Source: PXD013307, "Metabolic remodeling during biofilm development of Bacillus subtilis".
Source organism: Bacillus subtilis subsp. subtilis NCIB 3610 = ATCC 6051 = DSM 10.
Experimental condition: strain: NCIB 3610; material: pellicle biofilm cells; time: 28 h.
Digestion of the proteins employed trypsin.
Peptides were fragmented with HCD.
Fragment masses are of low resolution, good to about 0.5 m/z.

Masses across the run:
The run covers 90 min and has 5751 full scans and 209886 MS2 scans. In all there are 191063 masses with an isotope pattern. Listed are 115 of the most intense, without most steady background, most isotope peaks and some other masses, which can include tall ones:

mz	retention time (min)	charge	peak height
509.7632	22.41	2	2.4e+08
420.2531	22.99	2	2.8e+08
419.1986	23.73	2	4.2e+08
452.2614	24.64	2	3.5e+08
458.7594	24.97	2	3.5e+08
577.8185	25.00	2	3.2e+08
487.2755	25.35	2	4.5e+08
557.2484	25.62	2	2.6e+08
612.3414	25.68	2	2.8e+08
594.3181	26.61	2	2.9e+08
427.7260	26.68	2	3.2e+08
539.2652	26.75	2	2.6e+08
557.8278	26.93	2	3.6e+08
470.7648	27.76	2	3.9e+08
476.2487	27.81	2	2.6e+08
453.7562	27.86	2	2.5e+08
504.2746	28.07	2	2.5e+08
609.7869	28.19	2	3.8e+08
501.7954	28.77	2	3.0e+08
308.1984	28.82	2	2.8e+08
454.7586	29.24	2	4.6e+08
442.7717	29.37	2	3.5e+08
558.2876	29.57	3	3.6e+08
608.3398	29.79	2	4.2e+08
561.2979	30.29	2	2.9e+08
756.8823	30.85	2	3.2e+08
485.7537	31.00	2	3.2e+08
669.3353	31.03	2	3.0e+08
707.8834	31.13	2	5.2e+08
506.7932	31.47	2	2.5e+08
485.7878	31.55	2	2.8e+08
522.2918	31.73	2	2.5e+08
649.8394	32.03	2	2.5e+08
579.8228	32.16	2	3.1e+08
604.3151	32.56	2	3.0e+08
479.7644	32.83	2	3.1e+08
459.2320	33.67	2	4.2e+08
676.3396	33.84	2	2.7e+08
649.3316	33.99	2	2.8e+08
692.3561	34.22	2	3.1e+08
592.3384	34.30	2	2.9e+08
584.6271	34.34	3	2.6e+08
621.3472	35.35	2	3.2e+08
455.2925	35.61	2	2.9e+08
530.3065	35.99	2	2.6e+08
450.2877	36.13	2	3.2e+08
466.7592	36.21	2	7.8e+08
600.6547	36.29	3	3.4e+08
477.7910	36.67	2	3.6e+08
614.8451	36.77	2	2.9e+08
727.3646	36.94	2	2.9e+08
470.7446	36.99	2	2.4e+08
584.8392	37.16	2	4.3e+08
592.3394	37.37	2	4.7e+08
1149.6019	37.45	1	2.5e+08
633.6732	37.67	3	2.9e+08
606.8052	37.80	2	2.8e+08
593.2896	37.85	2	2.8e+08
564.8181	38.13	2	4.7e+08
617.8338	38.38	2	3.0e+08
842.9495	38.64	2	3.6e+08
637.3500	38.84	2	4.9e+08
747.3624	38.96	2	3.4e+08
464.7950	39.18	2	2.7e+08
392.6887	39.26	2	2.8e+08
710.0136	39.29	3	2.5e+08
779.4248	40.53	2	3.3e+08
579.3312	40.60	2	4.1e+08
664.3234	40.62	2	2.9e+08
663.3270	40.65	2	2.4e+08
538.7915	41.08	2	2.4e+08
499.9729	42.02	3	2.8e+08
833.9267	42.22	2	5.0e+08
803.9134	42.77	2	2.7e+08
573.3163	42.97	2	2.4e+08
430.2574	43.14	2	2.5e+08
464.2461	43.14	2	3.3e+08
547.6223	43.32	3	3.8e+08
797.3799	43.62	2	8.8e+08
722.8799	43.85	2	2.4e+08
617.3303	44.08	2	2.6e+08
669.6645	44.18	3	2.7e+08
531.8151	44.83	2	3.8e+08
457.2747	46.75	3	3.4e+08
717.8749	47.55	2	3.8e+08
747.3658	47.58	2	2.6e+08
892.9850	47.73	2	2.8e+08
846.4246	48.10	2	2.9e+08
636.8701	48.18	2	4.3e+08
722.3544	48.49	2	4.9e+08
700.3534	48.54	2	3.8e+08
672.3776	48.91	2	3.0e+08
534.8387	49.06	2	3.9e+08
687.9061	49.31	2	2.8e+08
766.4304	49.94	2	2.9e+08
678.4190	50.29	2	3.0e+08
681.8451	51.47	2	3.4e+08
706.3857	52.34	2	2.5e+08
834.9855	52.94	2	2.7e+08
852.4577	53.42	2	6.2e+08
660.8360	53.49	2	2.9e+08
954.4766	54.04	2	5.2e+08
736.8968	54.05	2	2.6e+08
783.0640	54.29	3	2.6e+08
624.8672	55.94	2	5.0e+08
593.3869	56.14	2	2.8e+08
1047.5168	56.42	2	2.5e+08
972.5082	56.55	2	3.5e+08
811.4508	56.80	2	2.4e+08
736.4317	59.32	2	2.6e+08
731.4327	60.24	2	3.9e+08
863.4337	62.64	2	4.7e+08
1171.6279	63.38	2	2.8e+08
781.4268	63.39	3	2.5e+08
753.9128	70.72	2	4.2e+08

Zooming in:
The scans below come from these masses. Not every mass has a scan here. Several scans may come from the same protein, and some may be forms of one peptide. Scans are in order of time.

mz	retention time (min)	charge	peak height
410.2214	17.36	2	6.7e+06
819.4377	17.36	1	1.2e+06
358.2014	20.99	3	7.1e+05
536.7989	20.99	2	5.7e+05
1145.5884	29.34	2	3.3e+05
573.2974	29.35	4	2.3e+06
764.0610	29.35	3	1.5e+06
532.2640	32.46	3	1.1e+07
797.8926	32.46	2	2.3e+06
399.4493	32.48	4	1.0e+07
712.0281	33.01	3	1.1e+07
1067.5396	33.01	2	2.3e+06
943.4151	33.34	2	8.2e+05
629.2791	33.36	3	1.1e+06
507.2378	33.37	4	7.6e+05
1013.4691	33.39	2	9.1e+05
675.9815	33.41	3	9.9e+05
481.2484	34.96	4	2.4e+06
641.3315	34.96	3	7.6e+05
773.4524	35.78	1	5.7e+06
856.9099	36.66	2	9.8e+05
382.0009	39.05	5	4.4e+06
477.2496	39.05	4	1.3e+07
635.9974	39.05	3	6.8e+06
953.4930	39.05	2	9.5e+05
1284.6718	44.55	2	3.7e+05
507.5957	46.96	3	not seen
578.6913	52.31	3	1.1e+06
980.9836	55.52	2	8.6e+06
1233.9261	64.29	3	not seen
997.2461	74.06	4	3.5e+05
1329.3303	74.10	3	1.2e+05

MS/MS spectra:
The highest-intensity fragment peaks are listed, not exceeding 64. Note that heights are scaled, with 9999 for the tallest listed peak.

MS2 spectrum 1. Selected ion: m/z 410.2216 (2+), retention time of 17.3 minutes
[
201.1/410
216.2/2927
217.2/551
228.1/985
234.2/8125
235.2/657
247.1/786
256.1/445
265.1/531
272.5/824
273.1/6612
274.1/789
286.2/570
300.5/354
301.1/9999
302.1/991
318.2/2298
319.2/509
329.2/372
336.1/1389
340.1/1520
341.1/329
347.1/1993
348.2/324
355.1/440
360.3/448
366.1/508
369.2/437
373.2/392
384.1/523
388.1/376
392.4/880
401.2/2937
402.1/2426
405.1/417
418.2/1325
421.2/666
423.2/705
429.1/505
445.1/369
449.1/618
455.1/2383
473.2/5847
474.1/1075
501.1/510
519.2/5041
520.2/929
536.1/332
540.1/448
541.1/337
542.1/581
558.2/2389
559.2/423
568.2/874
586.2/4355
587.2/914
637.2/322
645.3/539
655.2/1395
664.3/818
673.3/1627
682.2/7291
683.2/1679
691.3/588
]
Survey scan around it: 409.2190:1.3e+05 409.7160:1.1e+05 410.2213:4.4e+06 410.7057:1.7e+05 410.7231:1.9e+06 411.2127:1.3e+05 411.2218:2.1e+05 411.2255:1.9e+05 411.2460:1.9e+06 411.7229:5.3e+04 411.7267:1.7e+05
Candidate peptides: {"HYTALSK": 0.99}
Source protein: Probable glycine dehydrogenase (decarboxylating) subunit 2 (gcvPB, P54377)
Assignments: 301.1 b2, 234.2 y2, 682.2 y6, 273.1 a2, 473.2 b4, 519.2 y5, 586.2 b5, 402.1 b3, 455.1 b4-H2O, 347.1 y3, 683.2 y6 M+1, 673.3 b6, 655.2 b6-H2O, 418.2 y4, 474.1 b4 M+1, 520.2 y5 M+1, 587.2 b5 M+1, 568.2 b5-H2O, 664.3 y6-H2O, 384.1 b3-H2O, 329.2 y3-H2O, 445.1 a4

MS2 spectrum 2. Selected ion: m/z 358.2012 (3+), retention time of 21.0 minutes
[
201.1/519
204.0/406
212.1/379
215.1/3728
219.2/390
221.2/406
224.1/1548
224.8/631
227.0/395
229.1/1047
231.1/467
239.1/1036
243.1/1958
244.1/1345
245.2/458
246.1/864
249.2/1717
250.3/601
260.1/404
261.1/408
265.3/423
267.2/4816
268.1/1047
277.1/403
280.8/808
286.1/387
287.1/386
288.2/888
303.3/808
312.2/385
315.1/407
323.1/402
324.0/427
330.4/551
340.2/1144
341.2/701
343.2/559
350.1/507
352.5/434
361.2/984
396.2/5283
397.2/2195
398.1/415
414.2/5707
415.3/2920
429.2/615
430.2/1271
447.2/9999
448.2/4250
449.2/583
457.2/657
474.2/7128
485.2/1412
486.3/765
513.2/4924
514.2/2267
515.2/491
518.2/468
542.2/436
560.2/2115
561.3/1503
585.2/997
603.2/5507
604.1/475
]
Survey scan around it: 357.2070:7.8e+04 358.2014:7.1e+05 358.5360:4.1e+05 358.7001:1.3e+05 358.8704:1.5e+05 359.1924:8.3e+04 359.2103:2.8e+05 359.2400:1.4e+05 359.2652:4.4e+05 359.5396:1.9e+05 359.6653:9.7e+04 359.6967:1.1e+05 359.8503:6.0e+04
Candidate peptides: {"HEFVLSGKR": 0.95}
Source protein: Probable glycine dehydrogenase (decarboxylating) subunit 2 (gcvPB, P54377)
Assignments: 447.2 y4, 414.2 b3, 396.2 b3-H2O, 513.2 b4, 267.2 b2, 514.2 b4 M+1, 560.2 y5, 224.1 y4^2+, 239.1 a2, 280.8 y5^2+, 303.3 y2

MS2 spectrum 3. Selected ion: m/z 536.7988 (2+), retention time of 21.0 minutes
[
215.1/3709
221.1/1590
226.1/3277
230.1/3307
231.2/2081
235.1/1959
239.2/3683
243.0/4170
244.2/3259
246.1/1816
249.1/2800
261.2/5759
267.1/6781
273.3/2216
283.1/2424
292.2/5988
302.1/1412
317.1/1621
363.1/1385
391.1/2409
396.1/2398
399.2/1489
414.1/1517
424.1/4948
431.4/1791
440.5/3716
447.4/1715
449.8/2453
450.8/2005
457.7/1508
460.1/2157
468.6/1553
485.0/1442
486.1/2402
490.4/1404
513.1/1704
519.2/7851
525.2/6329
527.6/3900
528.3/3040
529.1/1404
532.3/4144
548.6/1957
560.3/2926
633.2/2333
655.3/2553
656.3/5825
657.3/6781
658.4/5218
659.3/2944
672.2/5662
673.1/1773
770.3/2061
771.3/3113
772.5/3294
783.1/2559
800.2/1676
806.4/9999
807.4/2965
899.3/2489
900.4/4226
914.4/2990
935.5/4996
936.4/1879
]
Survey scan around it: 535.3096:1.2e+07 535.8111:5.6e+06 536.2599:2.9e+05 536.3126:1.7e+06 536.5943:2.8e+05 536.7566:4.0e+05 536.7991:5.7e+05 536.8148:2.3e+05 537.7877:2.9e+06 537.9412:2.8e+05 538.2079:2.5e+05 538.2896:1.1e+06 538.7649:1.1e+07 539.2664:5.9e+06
The same neutral mass as scan 2, in a different charge state and at about the same time. Recurring here: that scan's b2, b3, b4 and y5.
Candidate peptides: {"HEFVLSGKR": 0.99}
Source protein: Probable glycine dehydrogenase (decarboxylating) subunit 2 (gcvPB, P54377)
Assignments: 806.4 y7, 267.1 b2, 935.5 y8, 527.6 precursor-H2O^2+, 239.2 a2, 807.4 y7 M+1, 560.3 y5, 249.1 b2-H2O, 396.1 b3-H2O, 770.3 b7, 936.4 y8 M+1, 513.1 b4, 414.1 b3

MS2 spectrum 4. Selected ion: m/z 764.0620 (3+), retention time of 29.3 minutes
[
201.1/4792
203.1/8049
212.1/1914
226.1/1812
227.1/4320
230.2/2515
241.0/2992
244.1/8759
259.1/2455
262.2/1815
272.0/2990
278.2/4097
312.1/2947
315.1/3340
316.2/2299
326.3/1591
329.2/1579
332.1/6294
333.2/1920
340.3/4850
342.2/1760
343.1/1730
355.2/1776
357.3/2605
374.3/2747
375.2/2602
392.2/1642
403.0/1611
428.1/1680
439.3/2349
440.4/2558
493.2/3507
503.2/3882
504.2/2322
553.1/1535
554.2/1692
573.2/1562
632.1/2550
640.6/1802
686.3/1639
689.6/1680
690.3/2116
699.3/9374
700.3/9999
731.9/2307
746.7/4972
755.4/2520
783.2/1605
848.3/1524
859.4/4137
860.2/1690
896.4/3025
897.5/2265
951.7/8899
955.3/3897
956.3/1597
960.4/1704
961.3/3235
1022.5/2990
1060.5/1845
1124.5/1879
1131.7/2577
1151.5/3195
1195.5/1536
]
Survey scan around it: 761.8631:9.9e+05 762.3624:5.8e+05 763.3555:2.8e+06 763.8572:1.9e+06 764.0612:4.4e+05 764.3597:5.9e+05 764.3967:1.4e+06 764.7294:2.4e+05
Candidate peptides: {"EAEENPELVQEAPHTTIVKR": 0.90}
Source protein: Probable glycine dehydrogenase (decarboxylating) subunit 2 (gcvPB, P54377)
Assignments: 951.7 y8, 746.7 y13^2+, 201.1 b2, 859.4 y15^2+, 1151.5 y10, 1022.5 y9, 312.1 b3-H2O, 690.3 y12^2+, 640.6 y11^2+, 573.2 b5

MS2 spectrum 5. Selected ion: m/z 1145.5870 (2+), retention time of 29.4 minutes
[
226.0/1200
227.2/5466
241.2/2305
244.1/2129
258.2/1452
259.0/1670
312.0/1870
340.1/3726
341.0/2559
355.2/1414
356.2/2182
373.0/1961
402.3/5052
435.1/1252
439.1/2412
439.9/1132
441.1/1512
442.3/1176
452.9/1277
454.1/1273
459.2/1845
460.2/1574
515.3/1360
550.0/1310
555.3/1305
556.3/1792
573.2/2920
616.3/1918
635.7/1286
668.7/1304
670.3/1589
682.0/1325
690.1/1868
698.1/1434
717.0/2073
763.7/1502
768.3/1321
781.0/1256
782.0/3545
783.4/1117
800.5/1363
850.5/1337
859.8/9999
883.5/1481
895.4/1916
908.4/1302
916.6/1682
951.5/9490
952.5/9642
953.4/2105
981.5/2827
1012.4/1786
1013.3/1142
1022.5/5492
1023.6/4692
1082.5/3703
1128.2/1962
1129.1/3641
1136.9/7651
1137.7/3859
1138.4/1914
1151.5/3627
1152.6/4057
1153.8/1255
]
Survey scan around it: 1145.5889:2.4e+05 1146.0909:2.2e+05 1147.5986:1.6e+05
The same neutral mass as scan 4, at another charge and at about the same time. Shared peaks include scan 4's b5, y8, y9, y10, y12^2+ and y15^2+.
Candidate peptides: {"EAEENPELVQEAPHTTIVKR": 0.99}
Source protein: Probable glycine dehydrogenase (decarboxylating) subunit 2 (gcvPB, P54377)
Assignments: 859.8 y15^2+, 951.5 y8, 1136.9 precursor-H2O^2+, 1022.5 y9, 402.3 y3, 1151.5 y10, 782.0 b7-NH3, 573.2 b5, 616.3 y5, 895.4 b8-NH3, 312.0 b3-H2O, 690.1 y12^2+, 459.2 b4, 916.6 y16^2+, 670.3 b6, 441.1 b4-H2O, 515.3 y4

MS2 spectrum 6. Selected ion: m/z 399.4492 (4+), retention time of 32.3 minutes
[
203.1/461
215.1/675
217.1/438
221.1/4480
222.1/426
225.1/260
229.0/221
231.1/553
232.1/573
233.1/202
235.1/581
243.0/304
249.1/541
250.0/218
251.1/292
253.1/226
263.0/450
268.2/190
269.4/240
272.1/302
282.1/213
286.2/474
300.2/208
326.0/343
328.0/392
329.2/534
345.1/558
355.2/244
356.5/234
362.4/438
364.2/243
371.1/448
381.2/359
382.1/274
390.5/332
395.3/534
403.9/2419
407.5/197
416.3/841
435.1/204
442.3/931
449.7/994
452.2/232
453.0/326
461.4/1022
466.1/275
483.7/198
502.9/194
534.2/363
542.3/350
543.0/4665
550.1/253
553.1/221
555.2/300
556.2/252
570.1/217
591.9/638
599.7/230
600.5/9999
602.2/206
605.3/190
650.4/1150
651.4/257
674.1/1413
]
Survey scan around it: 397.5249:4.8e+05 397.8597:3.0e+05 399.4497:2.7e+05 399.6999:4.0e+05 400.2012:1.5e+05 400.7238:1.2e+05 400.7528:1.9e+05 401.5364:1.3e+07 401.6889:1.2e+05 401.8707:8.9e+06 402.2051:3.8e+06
Candidate peptides: {"FTFDYDRPHAIGR": 0.99}
Source protein: Probable glycine dehydrogenase (decarboxylating) subunit 2 (gcvPB, P54377)
Assignments: 600.5 y10^2+, 543.0 y9^2+, 221.1 a2, 403.9 y7^2+, 674.1 y11^2+, 650.4 y6, 461.4 y8^2+, 416.3 y4, 232.1 y2, 345.1 y3, 249.1 b2, 651.4 y6 M+1

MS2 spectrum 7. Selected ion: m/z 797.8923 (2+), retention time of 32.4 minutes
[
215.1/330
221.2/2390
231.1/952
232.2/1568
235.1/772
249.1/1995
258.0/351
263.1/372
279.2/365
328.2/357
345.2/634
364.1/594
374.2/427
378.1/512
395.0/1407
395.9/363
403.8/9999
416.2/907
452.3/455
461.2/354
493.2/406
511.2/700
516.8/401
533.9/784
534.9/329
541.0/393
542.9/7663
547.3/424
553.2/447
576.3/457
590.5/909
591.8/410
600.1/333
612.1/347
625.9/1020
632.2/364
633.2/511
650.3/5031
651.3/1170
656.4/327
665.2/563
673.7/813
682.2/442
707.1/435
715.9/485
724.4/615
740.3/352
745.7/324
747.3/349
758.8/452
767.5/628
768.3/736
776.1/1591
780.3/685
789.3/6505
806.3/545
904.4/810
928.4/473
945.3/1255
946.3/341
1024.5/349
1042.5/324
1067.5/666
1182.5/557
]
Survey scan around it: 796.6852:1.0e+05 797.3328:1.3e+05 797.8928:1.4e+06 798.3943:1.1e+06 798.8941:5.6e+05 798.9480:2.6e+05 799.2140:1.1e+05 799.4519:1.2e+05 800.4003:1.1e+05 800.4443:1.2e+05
The same neutral mass as scan 6, at another charge and at about the same time. Shared peaks include that scan's b2, y2, y3, y4, y6, y7^2+ and y9^2+.
Candidate peptides: {"FTFDYDRPHAIGR": 0.99}
Source protein: Probable glycine dehydrogenase (decarboxylating) subunit 2 (gcvPB, P54377)
Assignments: 403.8 y7^2+, 542.9 y9^2+, 650.3 y6, 221.2 a2, 249.1 b2, 232.2 y2, 945.3 b7, 651.3 y6 M+1, 625.9 b10^2+, 231.1 b2-H2O, 590.5 b9^2+, 416.2 y4, 904.4 y8-NH3, 511.2 b4, 1067.5 y9-NH3, 345.2 y3, 724.4 y12^2+, 1182.5 y10-NH3, 378.1 b3-H2O, 633.2 y6-NH3, 928.4 b7-NH3, 553.2 y5, 493.2 b4-H2O, 328.2 y3-NH3, 1024.5 b8-H2O, 946.3 b7 M+1, 215.1 y2-NH3, 656.4 b5-H2O, 1042.5 b8

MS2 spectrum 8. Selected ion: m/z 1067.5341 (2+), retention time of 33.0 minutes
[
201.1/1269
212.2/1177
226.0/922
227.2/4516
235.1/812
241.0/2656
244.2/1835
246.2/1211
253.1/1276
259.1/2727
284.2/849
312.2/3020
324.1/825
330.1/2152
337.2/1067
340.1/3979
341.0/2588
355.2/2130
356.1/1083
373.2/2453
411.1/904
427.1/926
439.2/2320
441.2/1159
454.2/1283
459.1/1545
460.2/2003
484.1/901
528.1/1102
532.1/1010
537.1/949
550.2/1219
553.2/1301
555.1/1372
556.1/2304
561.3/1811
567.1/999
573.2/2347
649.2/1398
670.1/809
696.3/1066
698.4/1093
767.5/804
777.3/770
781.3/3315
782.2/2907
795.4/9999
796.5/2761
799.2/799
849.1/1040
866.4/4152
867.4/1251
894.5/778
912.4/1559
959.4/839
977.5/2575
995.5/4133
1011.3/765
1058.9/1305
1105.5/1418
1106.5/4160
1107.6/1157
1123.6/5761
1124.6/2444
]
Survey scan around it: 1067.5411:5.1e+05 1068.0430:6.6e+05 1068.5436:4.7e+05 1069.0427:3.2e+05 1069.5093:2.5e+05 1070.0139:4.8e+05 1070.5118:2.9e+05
Against scan 5, this peptide measures about 156.11 Da lighter. Shared peaks include scan 5's b4, b5 and b6. Moved by the same mass: scan 5's y3 to 246.2 (y2 here), y5 to 460.2 (y4 here), y8 to 795.4 (y7 here), y9 to 866.4 (y8 here), y10 to 995.5 (y9 here).
Candidate peptides: {"EAEENPELVQEAPHTTIVK": 0.99}
Source protein: Probable glycine dehydrogenase (decarboxylating) subunit 2 (gcvPB, P54377)
Assignments: 795.4 y7, 1123.6 y10, 1106.5 y10-NH3, 866.4 y8, 995.5 y9, 781.3 y14^2+ or b7-H2O, 312.2 b3-H2O, 796.5 y7 M+1, 977.5 y9-H2O, 1124.6 y10 M+1, 573.2 b5, 556.1 b5-NH3, 330.1 b3, 460.2 y4, 561.3 y5, 912.4 b8, 459.1 b4, 555.1 b5-H2O, 201.1 b2, 867.4 y8 M+1, 246.2 y2, 441.2 b4-H2O, 1107.6 y10-NH3 M+1, 698.4 y6, 670.1 b6, 799.2 b7, 777.3 y7-H2O, 1011.3 b9

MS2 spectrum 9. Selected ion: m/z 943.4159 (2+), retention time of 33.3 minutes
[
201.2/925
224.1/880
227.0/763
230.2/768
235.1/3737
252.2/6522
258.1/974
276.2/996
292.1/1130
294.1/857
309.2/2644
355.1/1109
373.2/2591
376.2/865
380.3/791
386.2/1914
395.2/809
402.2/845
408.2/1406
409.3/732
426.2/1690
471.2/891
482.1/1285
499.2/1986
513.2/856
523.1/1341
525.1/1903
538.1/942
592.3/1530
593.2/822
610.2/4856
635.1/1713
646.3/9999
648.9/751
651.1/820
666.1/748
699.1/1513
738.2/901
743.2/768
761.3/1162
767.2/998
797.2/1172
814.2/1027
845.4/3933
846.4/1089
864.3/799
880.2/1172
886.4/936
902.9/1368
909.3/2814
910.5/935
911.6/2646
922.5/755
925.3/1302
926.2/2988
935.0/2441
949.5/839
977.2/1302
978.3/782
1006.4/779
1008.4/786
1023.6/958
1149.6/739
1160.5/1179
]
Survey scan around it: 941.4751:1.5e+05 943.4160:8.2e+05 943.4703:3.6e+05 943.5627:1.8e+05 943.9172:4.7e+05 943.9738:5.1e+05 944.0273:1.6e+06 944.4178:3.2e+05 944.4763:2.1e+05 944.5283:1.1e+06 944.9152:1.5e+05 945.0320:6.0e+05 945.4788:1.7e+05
Candidate peptides: {"NHGVDSGFYPLGSC(+57.02)TM(+15.99)K": 0.99}
Source protein: Probable glycine dehydrogenase (decarboxylating) subunit 2 (gcvPB, P54377)
Assignments: 252.2 b2, 610.2 b6, 235.1 b2-NH3, 909.3 y8, 309.2 b3, 592.3 b6-H2O, 699.1 y6, 408.2 b4, 523.1 b5, 977.2 b9, 292.1 b3-NH3, 814.2 b8, 276.2 y2-H2O, 886.4 y16^2+, 910.5 y8 M+1, 224.1 a2, 294.1 y2, 395.2 y3, 380.3 a4, 978.3 b9 M+1, 666.1 b13^2+

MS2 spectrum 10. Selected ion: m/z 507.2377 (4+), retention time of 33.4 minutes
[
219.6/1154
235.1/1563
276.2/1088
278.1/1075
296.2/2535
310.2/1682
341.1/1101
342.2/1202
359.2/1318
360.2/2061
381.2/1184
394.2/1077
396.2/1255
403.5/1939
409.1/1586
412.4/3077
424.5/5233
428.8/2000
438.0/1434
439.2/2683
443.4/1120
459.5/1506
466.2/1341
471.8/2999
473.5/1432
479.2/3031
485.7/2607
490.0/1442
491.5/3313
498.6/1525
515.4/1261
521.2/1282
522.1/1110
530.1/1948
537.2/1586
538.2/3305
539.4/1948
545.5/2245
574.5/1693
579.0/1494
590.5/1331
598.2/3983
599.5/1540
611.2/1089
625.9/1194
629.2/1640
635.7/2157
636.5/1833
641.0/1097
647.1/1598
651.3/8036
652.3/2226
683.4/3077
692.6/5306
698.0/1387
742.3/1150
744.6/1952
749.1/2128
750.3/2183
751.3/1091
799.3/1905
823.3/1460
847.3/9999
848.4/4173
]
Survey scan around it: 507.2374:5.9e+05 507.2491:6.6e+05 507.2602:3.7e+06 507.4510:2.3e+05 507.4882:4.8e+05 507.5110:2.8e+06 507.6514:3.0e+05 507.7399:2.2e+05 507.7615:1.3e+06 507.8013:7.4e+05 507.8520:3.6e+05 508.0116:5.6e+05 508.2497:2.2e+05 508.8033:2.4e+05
Candidate peptides: {"RNHGVDSGFYPLGSC(+57.02)TMK": 0.90}
Source protein: Probable glycine dehydrogenase (decarboxylating) subunit 2 (gcvPB, P54377)
Assignments: 412.4 b8^2+, 683.4 y6, 485.7 b9^2+, 744.6 b14^2+, 823.3 b8, 278.1 y2

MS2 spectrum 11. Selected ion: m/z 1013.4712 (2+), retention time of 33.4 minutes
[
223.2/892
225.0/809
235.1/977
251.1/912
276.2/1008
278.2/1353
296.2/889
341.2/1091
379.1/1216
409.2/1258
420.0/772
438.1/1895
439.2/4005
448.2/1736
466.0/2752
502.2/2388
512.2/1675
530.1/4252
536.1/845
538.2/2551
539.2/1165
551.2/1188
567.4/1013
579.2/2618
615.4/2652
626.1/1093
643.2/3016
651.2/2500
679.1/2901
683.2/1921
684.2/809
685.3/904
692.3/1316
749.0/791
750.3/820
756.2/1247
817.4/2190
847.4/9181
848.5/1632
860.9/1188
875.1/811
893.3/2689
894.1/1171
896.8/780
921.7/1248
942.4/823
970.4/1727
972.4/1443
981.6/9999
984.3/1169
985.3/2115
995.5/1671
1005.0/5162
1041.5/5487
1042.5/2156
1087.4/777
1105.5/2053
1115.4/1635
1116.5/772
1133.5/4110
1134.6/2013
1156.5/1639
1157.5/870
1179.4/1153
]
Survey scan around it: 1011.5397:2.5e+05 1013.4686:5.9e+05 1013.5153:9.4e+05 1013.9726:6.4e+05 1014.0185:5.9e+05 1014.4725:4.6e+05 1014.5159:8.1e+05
Candidate peptides: {"RNHGVDSGFYPLGSC(+57.02)TMK": 0.99}
Source protein: Probable glycine dehydrogenase (decarboxylating) subunit 2 (gcvPB, P54377)
Assignments: 1005.0 precursor-H2O^2+, 1133.5 b10, 679.1 b6, 893.3 y8, 651.2 a6, 1105.5 a10, 1134.6 b10 M+1, 683.2 y6, 448.2 b4-NH3, 970.4 b9, 1115.4 b10-H2O, 278.2 y2, 379.1 y3, 894.1 y8 M+1, 539.2 y4, 942.4 a9, 684.2 y6 M+1

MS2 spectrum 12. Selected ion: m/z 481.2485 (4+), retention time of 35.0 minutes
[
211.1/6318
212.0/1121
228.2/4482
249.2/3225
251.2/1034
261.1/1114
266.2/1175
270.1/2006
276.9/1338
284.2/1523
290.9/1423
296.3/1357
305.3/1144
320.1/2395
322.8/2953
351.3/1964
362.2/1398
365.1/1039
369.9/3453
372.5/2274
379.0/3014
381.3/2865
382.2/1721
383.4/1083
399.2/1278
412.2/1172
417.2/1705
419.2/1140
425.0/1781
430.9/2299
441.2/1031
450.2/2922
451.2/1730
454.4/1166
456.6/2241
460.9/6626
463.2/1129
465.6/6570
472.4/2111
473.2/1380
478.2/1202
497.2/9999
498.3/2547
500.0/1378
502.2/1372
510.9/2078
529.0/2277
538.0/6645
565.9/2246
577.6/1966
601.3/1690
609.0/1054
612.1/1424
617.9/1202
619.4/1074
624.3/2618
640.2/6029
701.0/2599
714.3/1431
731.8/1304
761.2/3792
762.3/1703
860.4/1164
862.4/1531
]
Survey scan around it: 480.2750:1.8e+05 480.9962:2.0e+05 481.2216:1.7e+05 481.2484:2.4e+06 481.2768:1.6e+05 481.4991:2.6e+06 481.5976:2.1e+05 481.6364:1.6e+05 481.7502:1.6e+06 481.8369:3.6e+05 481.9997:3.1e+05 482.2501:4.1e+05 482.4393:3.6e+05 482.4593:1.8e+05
Candidate peptides: {"ARPGDM(+15.99)GFDVVHLNLHK": 0.99}
Source protein: Probable glycine dehydrogenase (decarboxylating) subunit 2 (gcvPB, P54377)
Assignments: 497.2 b5, 538.0 y9^2+, 640.2 y11^2+, 228.2 b2, 761.2 y6, 249.2 b5^2+, 379.0 y3-H2O, 624.3 y5, 701.0 b7, 498.3 b5 M+1, 351.3 b7^2+, 762.3 y6 M+1, 284.2 y2, 860.4 y7

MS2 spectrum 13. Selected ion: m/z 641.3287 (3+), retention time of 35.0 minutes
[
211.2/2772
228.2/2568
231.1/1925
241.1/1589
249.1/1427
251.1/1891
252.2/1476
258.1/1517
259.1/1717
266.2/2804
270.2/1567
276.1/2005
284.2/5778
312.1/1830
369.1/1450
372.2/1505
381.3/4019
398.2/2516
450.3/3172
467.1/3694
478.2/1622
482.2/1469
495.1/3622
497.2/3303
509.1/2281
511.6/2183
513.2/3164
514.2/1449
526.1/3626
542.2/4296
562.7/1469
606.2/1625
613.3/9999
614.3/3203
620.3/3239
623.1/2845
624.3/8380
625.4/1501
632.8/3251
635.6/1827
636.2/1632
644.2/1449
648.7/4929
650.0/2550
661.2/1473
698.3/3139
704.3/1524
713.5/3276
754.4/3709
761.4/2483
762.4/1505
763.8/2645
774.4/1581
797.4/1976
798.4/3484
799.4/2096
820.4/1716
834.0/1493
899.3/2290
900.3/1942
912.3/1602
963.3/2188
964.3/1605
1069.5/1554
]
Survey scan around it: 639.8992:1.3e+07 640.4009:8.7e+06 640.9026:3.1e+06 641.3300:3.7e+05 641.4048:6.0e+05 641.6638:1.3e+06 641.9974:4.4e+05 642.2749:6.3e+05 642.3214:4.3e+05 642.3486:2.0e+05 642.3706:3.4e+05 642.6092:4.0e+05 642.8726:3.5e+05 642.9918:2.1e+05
The same neutral mass as scan 12, at another charge and at about the same time. Recurring here: that scan's b2, b5, b5^2+, y2, y5 and y6.
Candidate peptides: {"ARPGDM(+15.99)GFDVVHLNLHK": 0.99}
Source protein: Probable glycine dehydrogenase (decarboxylating) subunit 2 (gcvPB, P54377)
Assignments: 624.3 y5, 284.2 y2, 381.3 y6^2+, 754.4 b14-H2O^2+, 497.2 b5, 713.5 y12^2+, 266.2 y2-H2O, 211.2 b2-NH3, 763.8 b14^2+, 228.2 b2, 650.0 b12^2+, 761.4 y6, 963.3 b9, 635.6 precursor-H2O^3+, 964.3 b9 M+1, 762.4 y6 M+1, 625.4 y5 M+1, 482.2 b9^2+, 644.2 b6, 249.1 b5^2+

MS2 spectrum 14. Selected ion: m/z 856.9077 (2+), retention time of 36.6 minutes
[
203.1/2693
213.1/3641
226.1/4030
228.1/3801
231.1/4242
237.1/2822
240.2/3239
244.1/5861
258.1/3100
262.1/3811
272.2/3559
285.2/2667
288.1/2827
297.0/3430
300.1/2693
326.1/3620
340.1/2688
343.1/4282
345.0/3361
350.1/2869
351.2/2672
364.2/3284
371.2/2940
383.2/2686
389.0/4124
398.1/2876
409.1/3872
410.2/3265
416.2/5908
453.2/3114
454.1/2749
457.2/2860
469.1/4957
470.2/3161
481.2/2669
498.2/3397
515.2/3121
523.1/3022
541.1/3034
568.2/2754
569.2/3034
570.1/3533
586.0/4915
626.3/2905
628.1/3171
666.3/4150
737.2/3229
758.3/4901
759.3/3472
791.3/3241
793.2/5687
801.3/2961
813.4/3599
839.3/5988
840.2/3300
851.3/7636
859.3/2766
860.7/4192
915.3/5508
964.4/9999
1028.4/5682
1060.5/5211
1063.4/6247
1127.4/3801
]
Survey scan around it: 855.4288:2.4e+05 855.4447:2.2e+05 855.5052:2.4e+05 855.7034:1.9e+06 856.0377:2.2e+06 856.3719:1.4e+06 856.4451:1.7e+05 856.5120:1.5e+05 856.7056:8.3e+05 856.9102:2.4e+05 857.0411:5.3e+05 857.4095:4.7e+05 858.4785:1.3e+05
Candidate peptides: {"AVTENAVLNANYM(+15.99)MR": 0.55, "AVTENAVLNANYMM(+15.99)R": 0.45}
Source protein: Probable glycine dehydrogenase (decarboxylating) subunit 2 (gcvPB, P54377)
Assignments (first sequence): 244.1 a3, 1028.4 y8, 915.3 y7, 586.0 b6, 1127.4 y9, 272.2 b3, 515.2 b5, 453.2 y3, 569.2 b6-NH3, 801.3 y6, 288.1 y2-H2O, 568.2 b6-H2O, 383.2 b4-H2O

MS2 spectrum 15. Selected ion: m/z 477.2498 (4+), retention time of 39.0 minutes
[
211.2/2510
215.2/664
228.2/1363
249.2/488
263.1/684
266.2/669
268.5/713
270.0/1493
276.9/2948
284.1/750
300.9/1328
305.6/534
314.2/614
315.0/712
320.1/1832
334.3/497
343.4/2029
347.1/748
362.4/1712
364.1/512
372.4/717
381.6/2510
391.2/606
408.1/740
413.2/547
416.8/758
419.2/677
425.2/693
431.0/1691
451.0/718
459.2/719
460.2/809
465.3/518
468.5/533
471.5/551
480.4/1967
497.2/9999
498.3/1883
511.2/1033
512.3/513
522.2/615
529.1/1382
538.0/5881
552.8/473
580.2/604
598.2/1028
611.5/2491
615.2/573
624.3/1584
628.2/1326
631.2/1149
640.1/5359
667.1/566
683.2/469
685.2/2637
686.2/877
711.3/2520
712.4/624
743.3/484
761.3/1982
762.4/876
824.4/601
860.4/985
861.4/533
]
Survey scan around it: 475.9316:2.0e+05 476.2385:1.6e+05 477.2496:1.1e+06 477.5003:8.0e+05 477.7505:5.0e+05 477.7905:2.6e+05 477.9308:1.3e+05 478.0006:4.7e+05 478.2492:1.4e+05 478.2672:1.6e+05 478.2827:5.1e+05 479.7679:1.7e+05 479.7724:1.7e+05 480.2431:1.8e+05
Against scan 13, the neutral mass is about 15.99 Da lighter. Shared peaks include that scan's b2, b5, y2, y5 and y6. Shifted by that mass: scan 13's b6 to 628.2.
Candidate peptides: {"ARPGDMGFDVVHLNLHK": 0.99}
Source protein: Probable glycine dehydrogenase (decarboxylating) subunit 2 (gcvPB, P54377)
Assignments: 497.2 b5, 538.0 y9^2+, 640.1 y11^2+, 685.2 b7, 211.2 b2-NH3, 611.5 y10^2+, 761.3 y6, 480.4 y8^2+, 498.3 b5 M+1, 431.0 y7^2+, 624.3 y5, 228.2 b2, 628.2 b6, 511.2 y4, 860.4 y7, 686.2 b7 M+1, 762.4 y6 M+1, 416.8 b8^2+, 284.1 y2, 861.4 y7 M+1, 364.1 b4-H2O

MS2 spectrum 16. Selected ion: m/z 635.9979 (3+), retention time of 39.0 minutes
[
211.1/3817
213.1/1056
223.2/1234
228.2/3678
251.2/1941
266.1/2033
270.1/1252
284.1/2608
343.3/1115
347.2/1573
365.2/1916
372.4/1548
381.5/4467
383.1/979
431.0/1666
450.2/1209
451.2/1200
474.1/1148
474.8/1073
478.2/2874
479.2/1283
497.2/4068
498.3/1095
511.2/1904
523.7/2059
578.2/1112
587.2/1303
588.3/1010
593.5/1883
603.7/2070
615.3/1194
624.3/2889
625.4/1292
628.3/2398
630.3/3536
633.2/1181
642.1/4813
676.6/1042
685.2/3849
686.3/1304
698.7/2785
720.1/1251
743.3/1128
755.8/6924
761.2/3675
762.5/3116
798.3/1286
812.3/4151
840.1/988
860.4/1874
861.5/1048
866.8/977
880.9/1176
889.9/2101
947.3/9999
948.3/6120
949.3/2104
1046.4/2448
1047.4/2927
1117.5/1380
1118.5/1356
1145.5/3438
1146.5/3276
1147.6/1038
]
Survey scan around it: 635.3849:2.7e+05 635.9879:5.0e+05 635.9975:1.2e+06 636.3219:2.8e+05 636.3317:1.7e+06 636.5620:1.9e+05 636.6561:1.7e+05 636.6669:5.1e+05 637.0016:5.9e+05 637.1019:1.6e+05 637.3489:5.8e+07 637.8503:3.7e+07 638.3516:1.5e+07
Same neutral mass as scan 15, in a different charge state and at about the same time. The peaks in common include scan 15's b5, b6, b7, y2, y4, y5, y6 and y7.
Candidate peptides: {"ARPGDMGFDVVHLNLHK": 0.99}
Source protein: Probable glycine dehydrogenase (decarboxylating) subunit 2 (gcvPB, P54377)
Assignments: 947.3 b9, 755.8 b14^2+, 948.3 b9 M+1, 642.1 b12^2+, 812.3 b15^2+, 497.2 b5, 685.2 b7, 211.1 b2-NH3, 228.2 b2, 761.2 y6, 630.3 precursor-H2O^3+, 1145.5 b11, 624.3 y5, 284.1 y2, 1046.4 b10, 628.3 b6, 523.7 b10^2+, 266.1 y2-H2O, 365.2 b4-NH3, 511.2 y4, 860.4 y7, 686.3 b7 M+1, 625.4 y5 M+1, 880.9 b16^2+, 474.1 b9^2+, 343.3 b7^2+, 498.3 b5 M+1, 861.5 y7 M+1, 840.1 y15^2+

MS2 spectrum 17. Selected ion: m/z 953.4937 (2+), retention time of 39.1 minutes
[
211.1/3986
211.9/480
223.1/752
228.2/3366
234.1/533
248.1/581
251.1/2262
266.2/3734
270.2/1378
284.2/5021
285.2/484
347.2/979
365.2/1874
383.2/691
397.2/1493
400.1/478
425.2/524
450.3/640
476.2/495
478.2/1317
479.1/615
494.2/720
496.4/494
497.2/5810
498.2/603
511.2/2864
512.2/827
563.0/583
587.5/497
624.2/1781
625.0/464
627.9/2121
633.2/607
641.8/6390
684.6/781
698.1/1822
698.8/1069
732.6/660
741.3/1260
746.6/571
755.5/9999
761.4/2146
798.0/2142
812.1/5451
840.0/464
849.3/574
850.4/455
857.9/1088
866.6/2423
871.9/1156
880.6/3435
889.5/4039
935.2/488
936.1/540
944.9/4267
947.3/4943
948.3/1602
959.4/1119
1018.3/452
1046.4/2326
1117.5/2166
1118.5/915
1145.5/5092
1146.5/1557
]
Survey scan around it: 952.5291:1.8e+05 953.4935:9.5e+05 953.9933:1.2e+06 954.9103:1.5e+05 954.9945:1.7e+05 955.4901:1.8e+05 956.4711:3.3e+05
The same neutral mass as scan 16, in a different charge state and at about the same time. Recurring here: that scan's b14^2+, b15^2+, b16^2+, y2, y4, y5, y6 and y15^2+.
Candidate peptides: {"ARPGDMGFDVVHLNLHK": 0.99}
Source protein: Probable glycine dehydrogenase (decarboxylating) subunit 2 (gcvPB, P54377)
Assignments: 755.5 b14^2+, 641.8 b12^2+, 497.2 b5, 812.1 b15^2+, 1145.5 b11, 284.2 y2, 947.3 b9, 944.9 precursor-H2O^2+, 211.1 b2-NH3, 266.2 y2-H2O, 880.6 b16^2+, 228.2 b2, 511.2 y4, 1046.4 b10, 1117.5 a11, 761.4 y6, 365.2 b4-NH3, 624.2 y5, 948.3 b9 M+1, 1146.5 b11 M+1, 397.2 y3, 959.4 y8, 512.2 y4 M+1, 494.2 y4-NH3, 498.2 b5 M+1, 840.0 y15^2+, 1018.3 a10

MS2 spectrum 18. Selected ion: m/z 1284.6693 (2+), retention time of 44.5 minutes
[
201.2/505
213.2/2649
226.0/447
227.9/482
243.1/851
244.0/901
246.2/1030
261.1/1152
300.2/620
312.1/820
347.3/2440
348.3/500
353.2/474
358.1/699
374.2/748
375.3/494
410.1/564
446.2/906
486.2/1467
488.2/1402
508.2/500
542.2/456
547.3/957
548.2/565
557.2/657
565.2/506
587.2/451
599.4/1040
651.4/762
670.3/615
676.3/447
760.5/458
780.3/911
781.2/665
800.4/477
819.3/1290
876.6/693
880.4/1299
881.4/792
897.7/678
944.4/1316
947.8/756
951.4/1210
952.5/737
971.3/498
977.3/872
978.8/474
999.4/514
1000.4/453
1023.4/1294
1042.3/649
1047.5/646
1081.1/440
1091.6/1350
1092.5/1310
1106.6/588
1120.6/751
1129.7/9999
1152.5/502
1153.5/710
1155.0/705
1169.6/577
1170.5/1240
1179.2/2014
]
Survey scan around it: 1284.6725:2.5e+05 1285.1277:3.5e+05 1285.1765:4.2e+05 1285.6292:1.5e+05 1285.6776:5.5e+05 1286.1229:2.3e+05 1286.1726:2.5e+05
Candidate peptides: {"VIVPDSAHGTNPASATVAGFETVTVK": 0.99}
Source protein: Probable glycine dehydrogenase (decarboxylating) subunit 2 (gcvPB, P54377)
Assignments: 213.2 b2, 347.3 y3, 1091.6 b11, 944.4 y19^2+, 880.4 y8, 1023.4 y21^2+, 819.3 b8, 1170.5 b12-H2O, 951.4 y9, 246.2 y2, 547.3 y5, 446.2 y4, 977.3 b10, 312.1 b3, 881.4 y8 M+1, 952.5 y9 M+1, 676.3 y6

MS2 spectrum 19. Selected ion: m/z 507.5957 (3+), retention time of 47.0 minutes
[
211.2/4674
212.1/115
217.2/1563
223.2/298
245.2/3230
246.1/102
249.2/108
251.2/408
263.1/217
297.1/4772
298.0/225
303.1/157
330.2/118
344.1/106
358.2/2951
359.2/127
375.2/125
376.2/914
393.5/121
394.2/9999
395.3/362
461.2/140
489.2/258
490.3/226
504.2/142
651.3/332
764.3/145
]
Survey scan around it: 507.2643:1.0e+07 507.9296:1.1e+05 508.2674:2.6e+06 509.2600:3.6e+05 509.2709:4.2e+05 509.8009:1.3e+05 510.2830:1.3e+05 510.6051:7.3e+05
Candidate peptides: {"SNQDQALIFELSR": 0.90}
Source protein: Probable glycine dehydrogenase (decarboxylating) subunit 2 (gcvPB, P54377)
Assignments: 358.2 y3-NH3, 651.3 y5, 223.2 b4^2+, 359.2 y3-NH3 M+1

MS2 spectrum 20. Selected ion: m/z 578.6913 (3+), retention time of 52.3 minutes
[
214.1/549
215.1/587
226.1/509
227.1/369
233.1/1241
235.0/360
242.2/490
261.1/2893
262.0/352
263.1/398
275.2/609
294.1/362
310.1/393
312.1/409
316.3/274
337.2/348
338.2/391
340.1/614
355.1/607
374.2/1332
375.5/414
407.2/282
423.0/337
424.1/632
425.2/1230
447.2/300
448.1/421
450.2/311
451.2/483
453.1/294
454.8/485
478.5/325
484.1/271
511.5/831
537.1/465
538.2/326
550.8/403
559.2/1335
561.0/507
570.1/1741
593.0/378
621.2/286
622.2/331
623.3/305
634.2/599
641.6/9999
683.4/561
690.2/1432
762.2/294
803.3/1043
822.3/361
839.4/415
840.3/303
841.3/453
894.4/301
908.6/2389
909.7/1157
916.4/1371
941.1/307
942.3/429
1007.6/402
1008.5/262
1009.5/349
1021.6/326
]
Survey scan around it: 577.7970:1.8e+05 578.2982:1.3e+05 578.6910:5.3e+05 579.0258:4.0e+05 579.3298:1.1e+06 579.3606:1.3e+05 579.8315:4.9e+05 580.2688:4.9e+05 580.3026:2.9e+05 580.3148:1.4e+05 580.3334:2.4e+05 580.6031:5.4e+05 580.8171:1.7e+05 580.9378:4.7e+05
Candidate peptides: {"(-17.03)-QDLIPYLPKPVLVKK": 0.99}
Source protein: Probable glycine dehydrogenase (decarboxylating) subunit 2 (gcvPB, P54377)
Assignments: 641.6 y11^2+, 908.6 y8, 374.2 y3, 425.2 a4, 909.7 y8 M+1, 803.3 y14-H2O^2+ or y14-NH3^2+, 511.5 y9^2+, 340.1 b3, 275.2 y2, 683.4 y6, 454.8 y8^2+, 312.1 a3, 593.0 y10^2+, 1021.6 y9

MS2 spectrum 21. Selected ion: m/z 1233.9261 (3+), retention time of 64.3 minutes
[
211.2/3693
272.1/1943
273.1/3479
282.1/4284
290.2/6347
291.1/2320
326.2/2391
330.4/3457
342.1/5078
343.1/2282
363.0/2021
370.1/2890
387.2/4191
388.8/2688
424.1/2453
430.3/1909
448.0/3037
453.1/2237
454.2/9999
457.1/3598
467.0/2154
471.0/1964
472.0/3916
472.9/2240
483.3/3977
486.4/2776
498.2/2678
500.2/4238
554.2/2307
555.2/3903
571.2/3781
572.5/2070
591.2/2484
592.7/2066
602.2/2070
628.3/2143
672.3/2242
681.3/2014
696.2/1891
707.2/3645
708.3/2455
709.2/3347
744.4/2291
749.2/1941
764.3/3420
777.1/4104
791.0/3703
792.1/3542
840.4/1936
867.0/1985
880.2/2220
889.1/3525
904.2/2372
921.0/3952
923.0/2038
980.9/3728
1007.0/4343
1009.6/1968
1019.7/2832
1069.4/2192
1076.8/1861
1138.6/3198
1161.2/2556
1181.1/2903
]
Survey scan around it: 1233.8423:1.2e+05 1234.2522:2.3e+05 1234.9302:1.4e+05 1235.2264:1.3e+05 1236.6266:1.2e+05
Candidate peptides: unassigned

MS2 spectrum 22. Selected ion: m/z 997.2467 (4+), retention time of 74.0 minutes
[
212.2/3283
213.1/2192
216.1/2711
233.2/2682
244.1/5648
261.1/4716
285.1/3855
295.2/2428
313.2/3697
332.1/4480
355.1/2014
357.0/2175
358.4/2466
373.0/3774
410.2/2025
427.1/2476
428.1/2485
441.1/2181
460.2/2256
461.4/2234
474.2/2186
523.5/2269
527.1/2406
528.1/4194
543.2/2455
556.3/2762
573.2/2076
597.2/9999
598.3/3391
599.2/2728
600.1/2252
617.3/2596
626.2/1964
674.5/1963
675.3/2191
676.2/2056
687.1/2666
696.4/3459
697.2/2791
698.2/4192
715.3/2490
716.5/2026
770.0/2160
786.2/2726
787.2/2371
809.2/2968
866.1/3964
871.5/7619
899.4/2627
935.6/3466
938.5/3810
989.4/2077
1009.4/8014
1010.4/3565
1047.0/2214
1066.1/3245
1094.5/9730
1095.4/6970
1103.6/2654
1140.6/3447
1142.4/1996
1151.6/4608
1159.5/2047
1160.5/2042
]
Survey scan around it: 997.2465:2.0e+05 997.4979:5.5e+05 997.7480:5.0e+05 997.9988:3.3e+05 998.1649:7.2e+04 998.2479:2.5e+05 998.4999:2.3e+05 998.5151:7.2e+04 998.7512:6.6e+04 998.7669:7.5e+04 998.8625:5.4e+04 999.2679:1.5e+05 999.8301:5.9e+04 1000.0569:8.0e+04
Candidate peptides: {"AVNEETAALM(+15.99)LTNPNTLGLFEEQITEMAEIVHQAGGK": 0.98}
Source protein: Probable glycine dehydrogenase (decarboxylating) subunit 2 (gcvPB, P54377)
Assignments: 597.2 y6, 1094.5 y20^2+, 1009.4 y10, 244.1 y3-NH3, 261.1 y3, 332.1 y4, 285.1 b3, 938.5 y9, 1010.4 y10 M+1, 935.6 y17^2+, 696.4 y7, 1140.6 y11, 598.3 y6 M+1, 786.2 b8, 899.4 b9, 715.3 b7, 543.2 b5, 460.2 y5, 1159.5 b11, 626.2 b6-H2O

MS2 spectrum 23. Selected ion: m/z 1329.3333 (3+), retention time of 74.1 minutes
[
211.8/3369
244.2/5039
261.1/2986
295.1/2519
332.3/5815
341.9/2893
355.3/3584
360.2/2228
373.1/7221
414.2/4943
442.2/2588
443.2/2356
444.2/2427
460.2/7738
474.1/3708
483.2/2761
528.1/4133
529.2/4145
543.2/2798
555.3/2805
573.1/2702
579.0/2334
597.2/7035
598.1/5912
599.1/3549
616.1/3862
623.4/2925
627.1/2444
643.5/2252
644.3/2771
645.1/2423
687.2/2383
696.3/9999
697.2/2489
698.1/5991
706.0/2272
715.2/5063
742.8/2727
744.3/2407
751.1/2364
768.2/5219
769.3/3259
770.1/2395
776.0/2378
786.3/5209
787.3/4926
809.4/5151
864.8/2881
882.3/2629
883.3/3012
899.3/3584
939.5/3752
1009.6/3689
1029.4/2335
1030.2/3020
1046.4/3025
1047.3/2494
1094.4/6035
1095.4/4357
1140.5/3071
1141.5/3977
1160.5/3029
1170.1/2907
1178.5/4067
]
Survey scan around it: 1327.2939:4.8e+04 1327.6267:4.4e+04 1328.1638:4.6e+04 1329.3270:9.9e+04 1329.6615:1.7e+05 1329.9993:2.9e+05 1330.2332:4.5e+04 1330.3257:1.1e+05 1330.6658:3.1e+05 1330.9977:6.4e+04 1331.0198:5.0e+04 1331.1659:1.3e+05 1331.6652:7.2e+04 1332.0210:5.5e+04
The same neutral mass as scan 22, in a different charge state and at about the same time. Shared peaks include scan 22's b8, b9, y3, y5, y6, y7, y11 and y20^2+.
Candidate peptides: {"AVNEETAALM(+15.99)LTNPNTLGLFEEQITEMAEIVHQAGGK": 0.85, "AVNEETAALMLTNPNTLGLFEEQITEM(+15.99)AEIVHQAGGK": 0.05}
Source protein: Probable glycine dehydrogenase (decarboxylating) subunit 2 (gcvPB, P54377)
Assignments (first sequence): 696.3 y7, 460.2 y5, 597.2 y6, 1094.4 y20^2+, 786.3 b8, 809.4 y8, 715.2 b7, 414.2 b4, 1141.5 b11-H2O or y21-H2O^2+, 899.3 b9, 1140.5 y11, 1046.4 b10, 261.1 y3, 543.2 b5, 644.3 b6, 882.3 b9-NH3, 442.2 y5-H2O, 1047.3 b10 M+1, 627.1 b6-NH3

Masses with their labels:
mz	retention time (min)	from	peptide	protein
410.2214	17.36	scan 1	HYTALSK	gcvPB
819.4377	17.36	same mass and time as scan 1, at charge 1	HYTALSK	gcvPB
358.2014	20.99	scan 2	HEFVLSGKR	gcvPB
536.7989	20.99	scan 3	HEFVLSGKR	gcvPB
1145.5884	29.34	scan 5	EAEENPELVQEAPHTTIVKR	gcvPB
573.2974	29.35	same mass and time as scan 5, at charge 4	EAEENPELVQEAPHTTIVKR	gcvPB
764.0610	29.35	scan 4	EAEENPELVQEAPHTTIVKR	gcvPB
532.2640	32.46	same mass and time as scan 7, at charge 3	FTFDYDRPHAIGR	gcvPB
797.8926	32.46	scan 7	FTFDYDRPHAIGR	gcvPB
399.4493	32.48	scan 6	FTFDYDRPHAIGR	gcvPB
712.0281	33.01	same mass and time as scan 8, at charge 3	EAEENPELVQEAPHTTIVK	gcvPB
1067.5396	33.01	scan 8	EAEENPELVQEAPHTTIVK	gcvPB
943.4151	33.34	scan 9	NHGVDSGFYPLGSC(+57.02)TM(+15.99)K	gcvPB
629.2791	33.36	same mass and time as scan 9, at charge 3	NHGVDSGFYPLGSC(+57.02)TM(+15.99)K	gcvPB
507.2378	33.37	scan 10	RNHGVDSGFYPLGSC(+57.02)TMK	gcvPB
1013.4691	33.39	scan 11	RNHGVDSGFYPLGSC(+57.02)TMK	gcvPB
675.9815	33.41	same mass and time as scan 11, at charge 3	RNHGVDSGFYPLGSC(+57.02)TMK	gcvPB
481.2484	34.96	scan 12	ARPGDM(+15.99)GFDVVHLNLHK	gcvPB
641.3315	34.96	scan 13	ARPGDM(+15.99)GFDVVHLNLHK	gcvPB
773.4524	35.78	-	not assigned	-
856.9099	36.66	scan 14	AVTENAVLNANYM(+15.99)MR (site uncertain)	gcvPB
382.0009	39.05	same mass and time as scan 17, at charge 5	ARPGDMGFDVVHLNLHK	gcvPB
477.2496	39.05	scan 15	ARPGDMGFDVVHLNLHK	gcvPB
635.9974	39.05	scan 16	ARPGDMGFDVVHLNLHK	gcvPB
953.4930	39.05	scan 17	ARPGDMGFDVVHLNLHK	gcvPB
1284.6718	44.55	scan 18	VIVPDSAHGTNPASATVAGFETVTVK	gcvPB
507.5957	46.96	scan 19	SNQDQALIFELSR	gcvPB
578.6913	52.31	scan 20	(-17.03)-QDLIPYLPKPVLVKK	gcvPB
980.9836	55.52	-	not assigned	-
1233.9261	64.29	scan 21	not assigned	-
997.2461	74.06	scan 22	AVNEETAALM(+15.99)LTNPNTLGLFEEQITEMAEIVHQAGGK	gcvPB
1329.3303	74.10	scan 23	AVNEETAALM(+15.99)LTNPNTLGLFEEQITEMAEIVHQAGGK (site uncertain)	gcvPB

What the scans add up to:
- Scans 1, 2, 3, 4, 5, 6, 7, 8, 9, 10, 11, 12, 13, 14, 15, 16, 17, 18, 19, 20, 22 and 23: 13 peptides of Probable glycine dehydrogenase (decarboxylating) subunit 2 (gcvPB, P54377). These scans cover residues 2-14, 59-83, 166-191, 206-242, 257-273, 293-307, 311-323, 351-365, 381-389 and 450-469 of its 488 residues.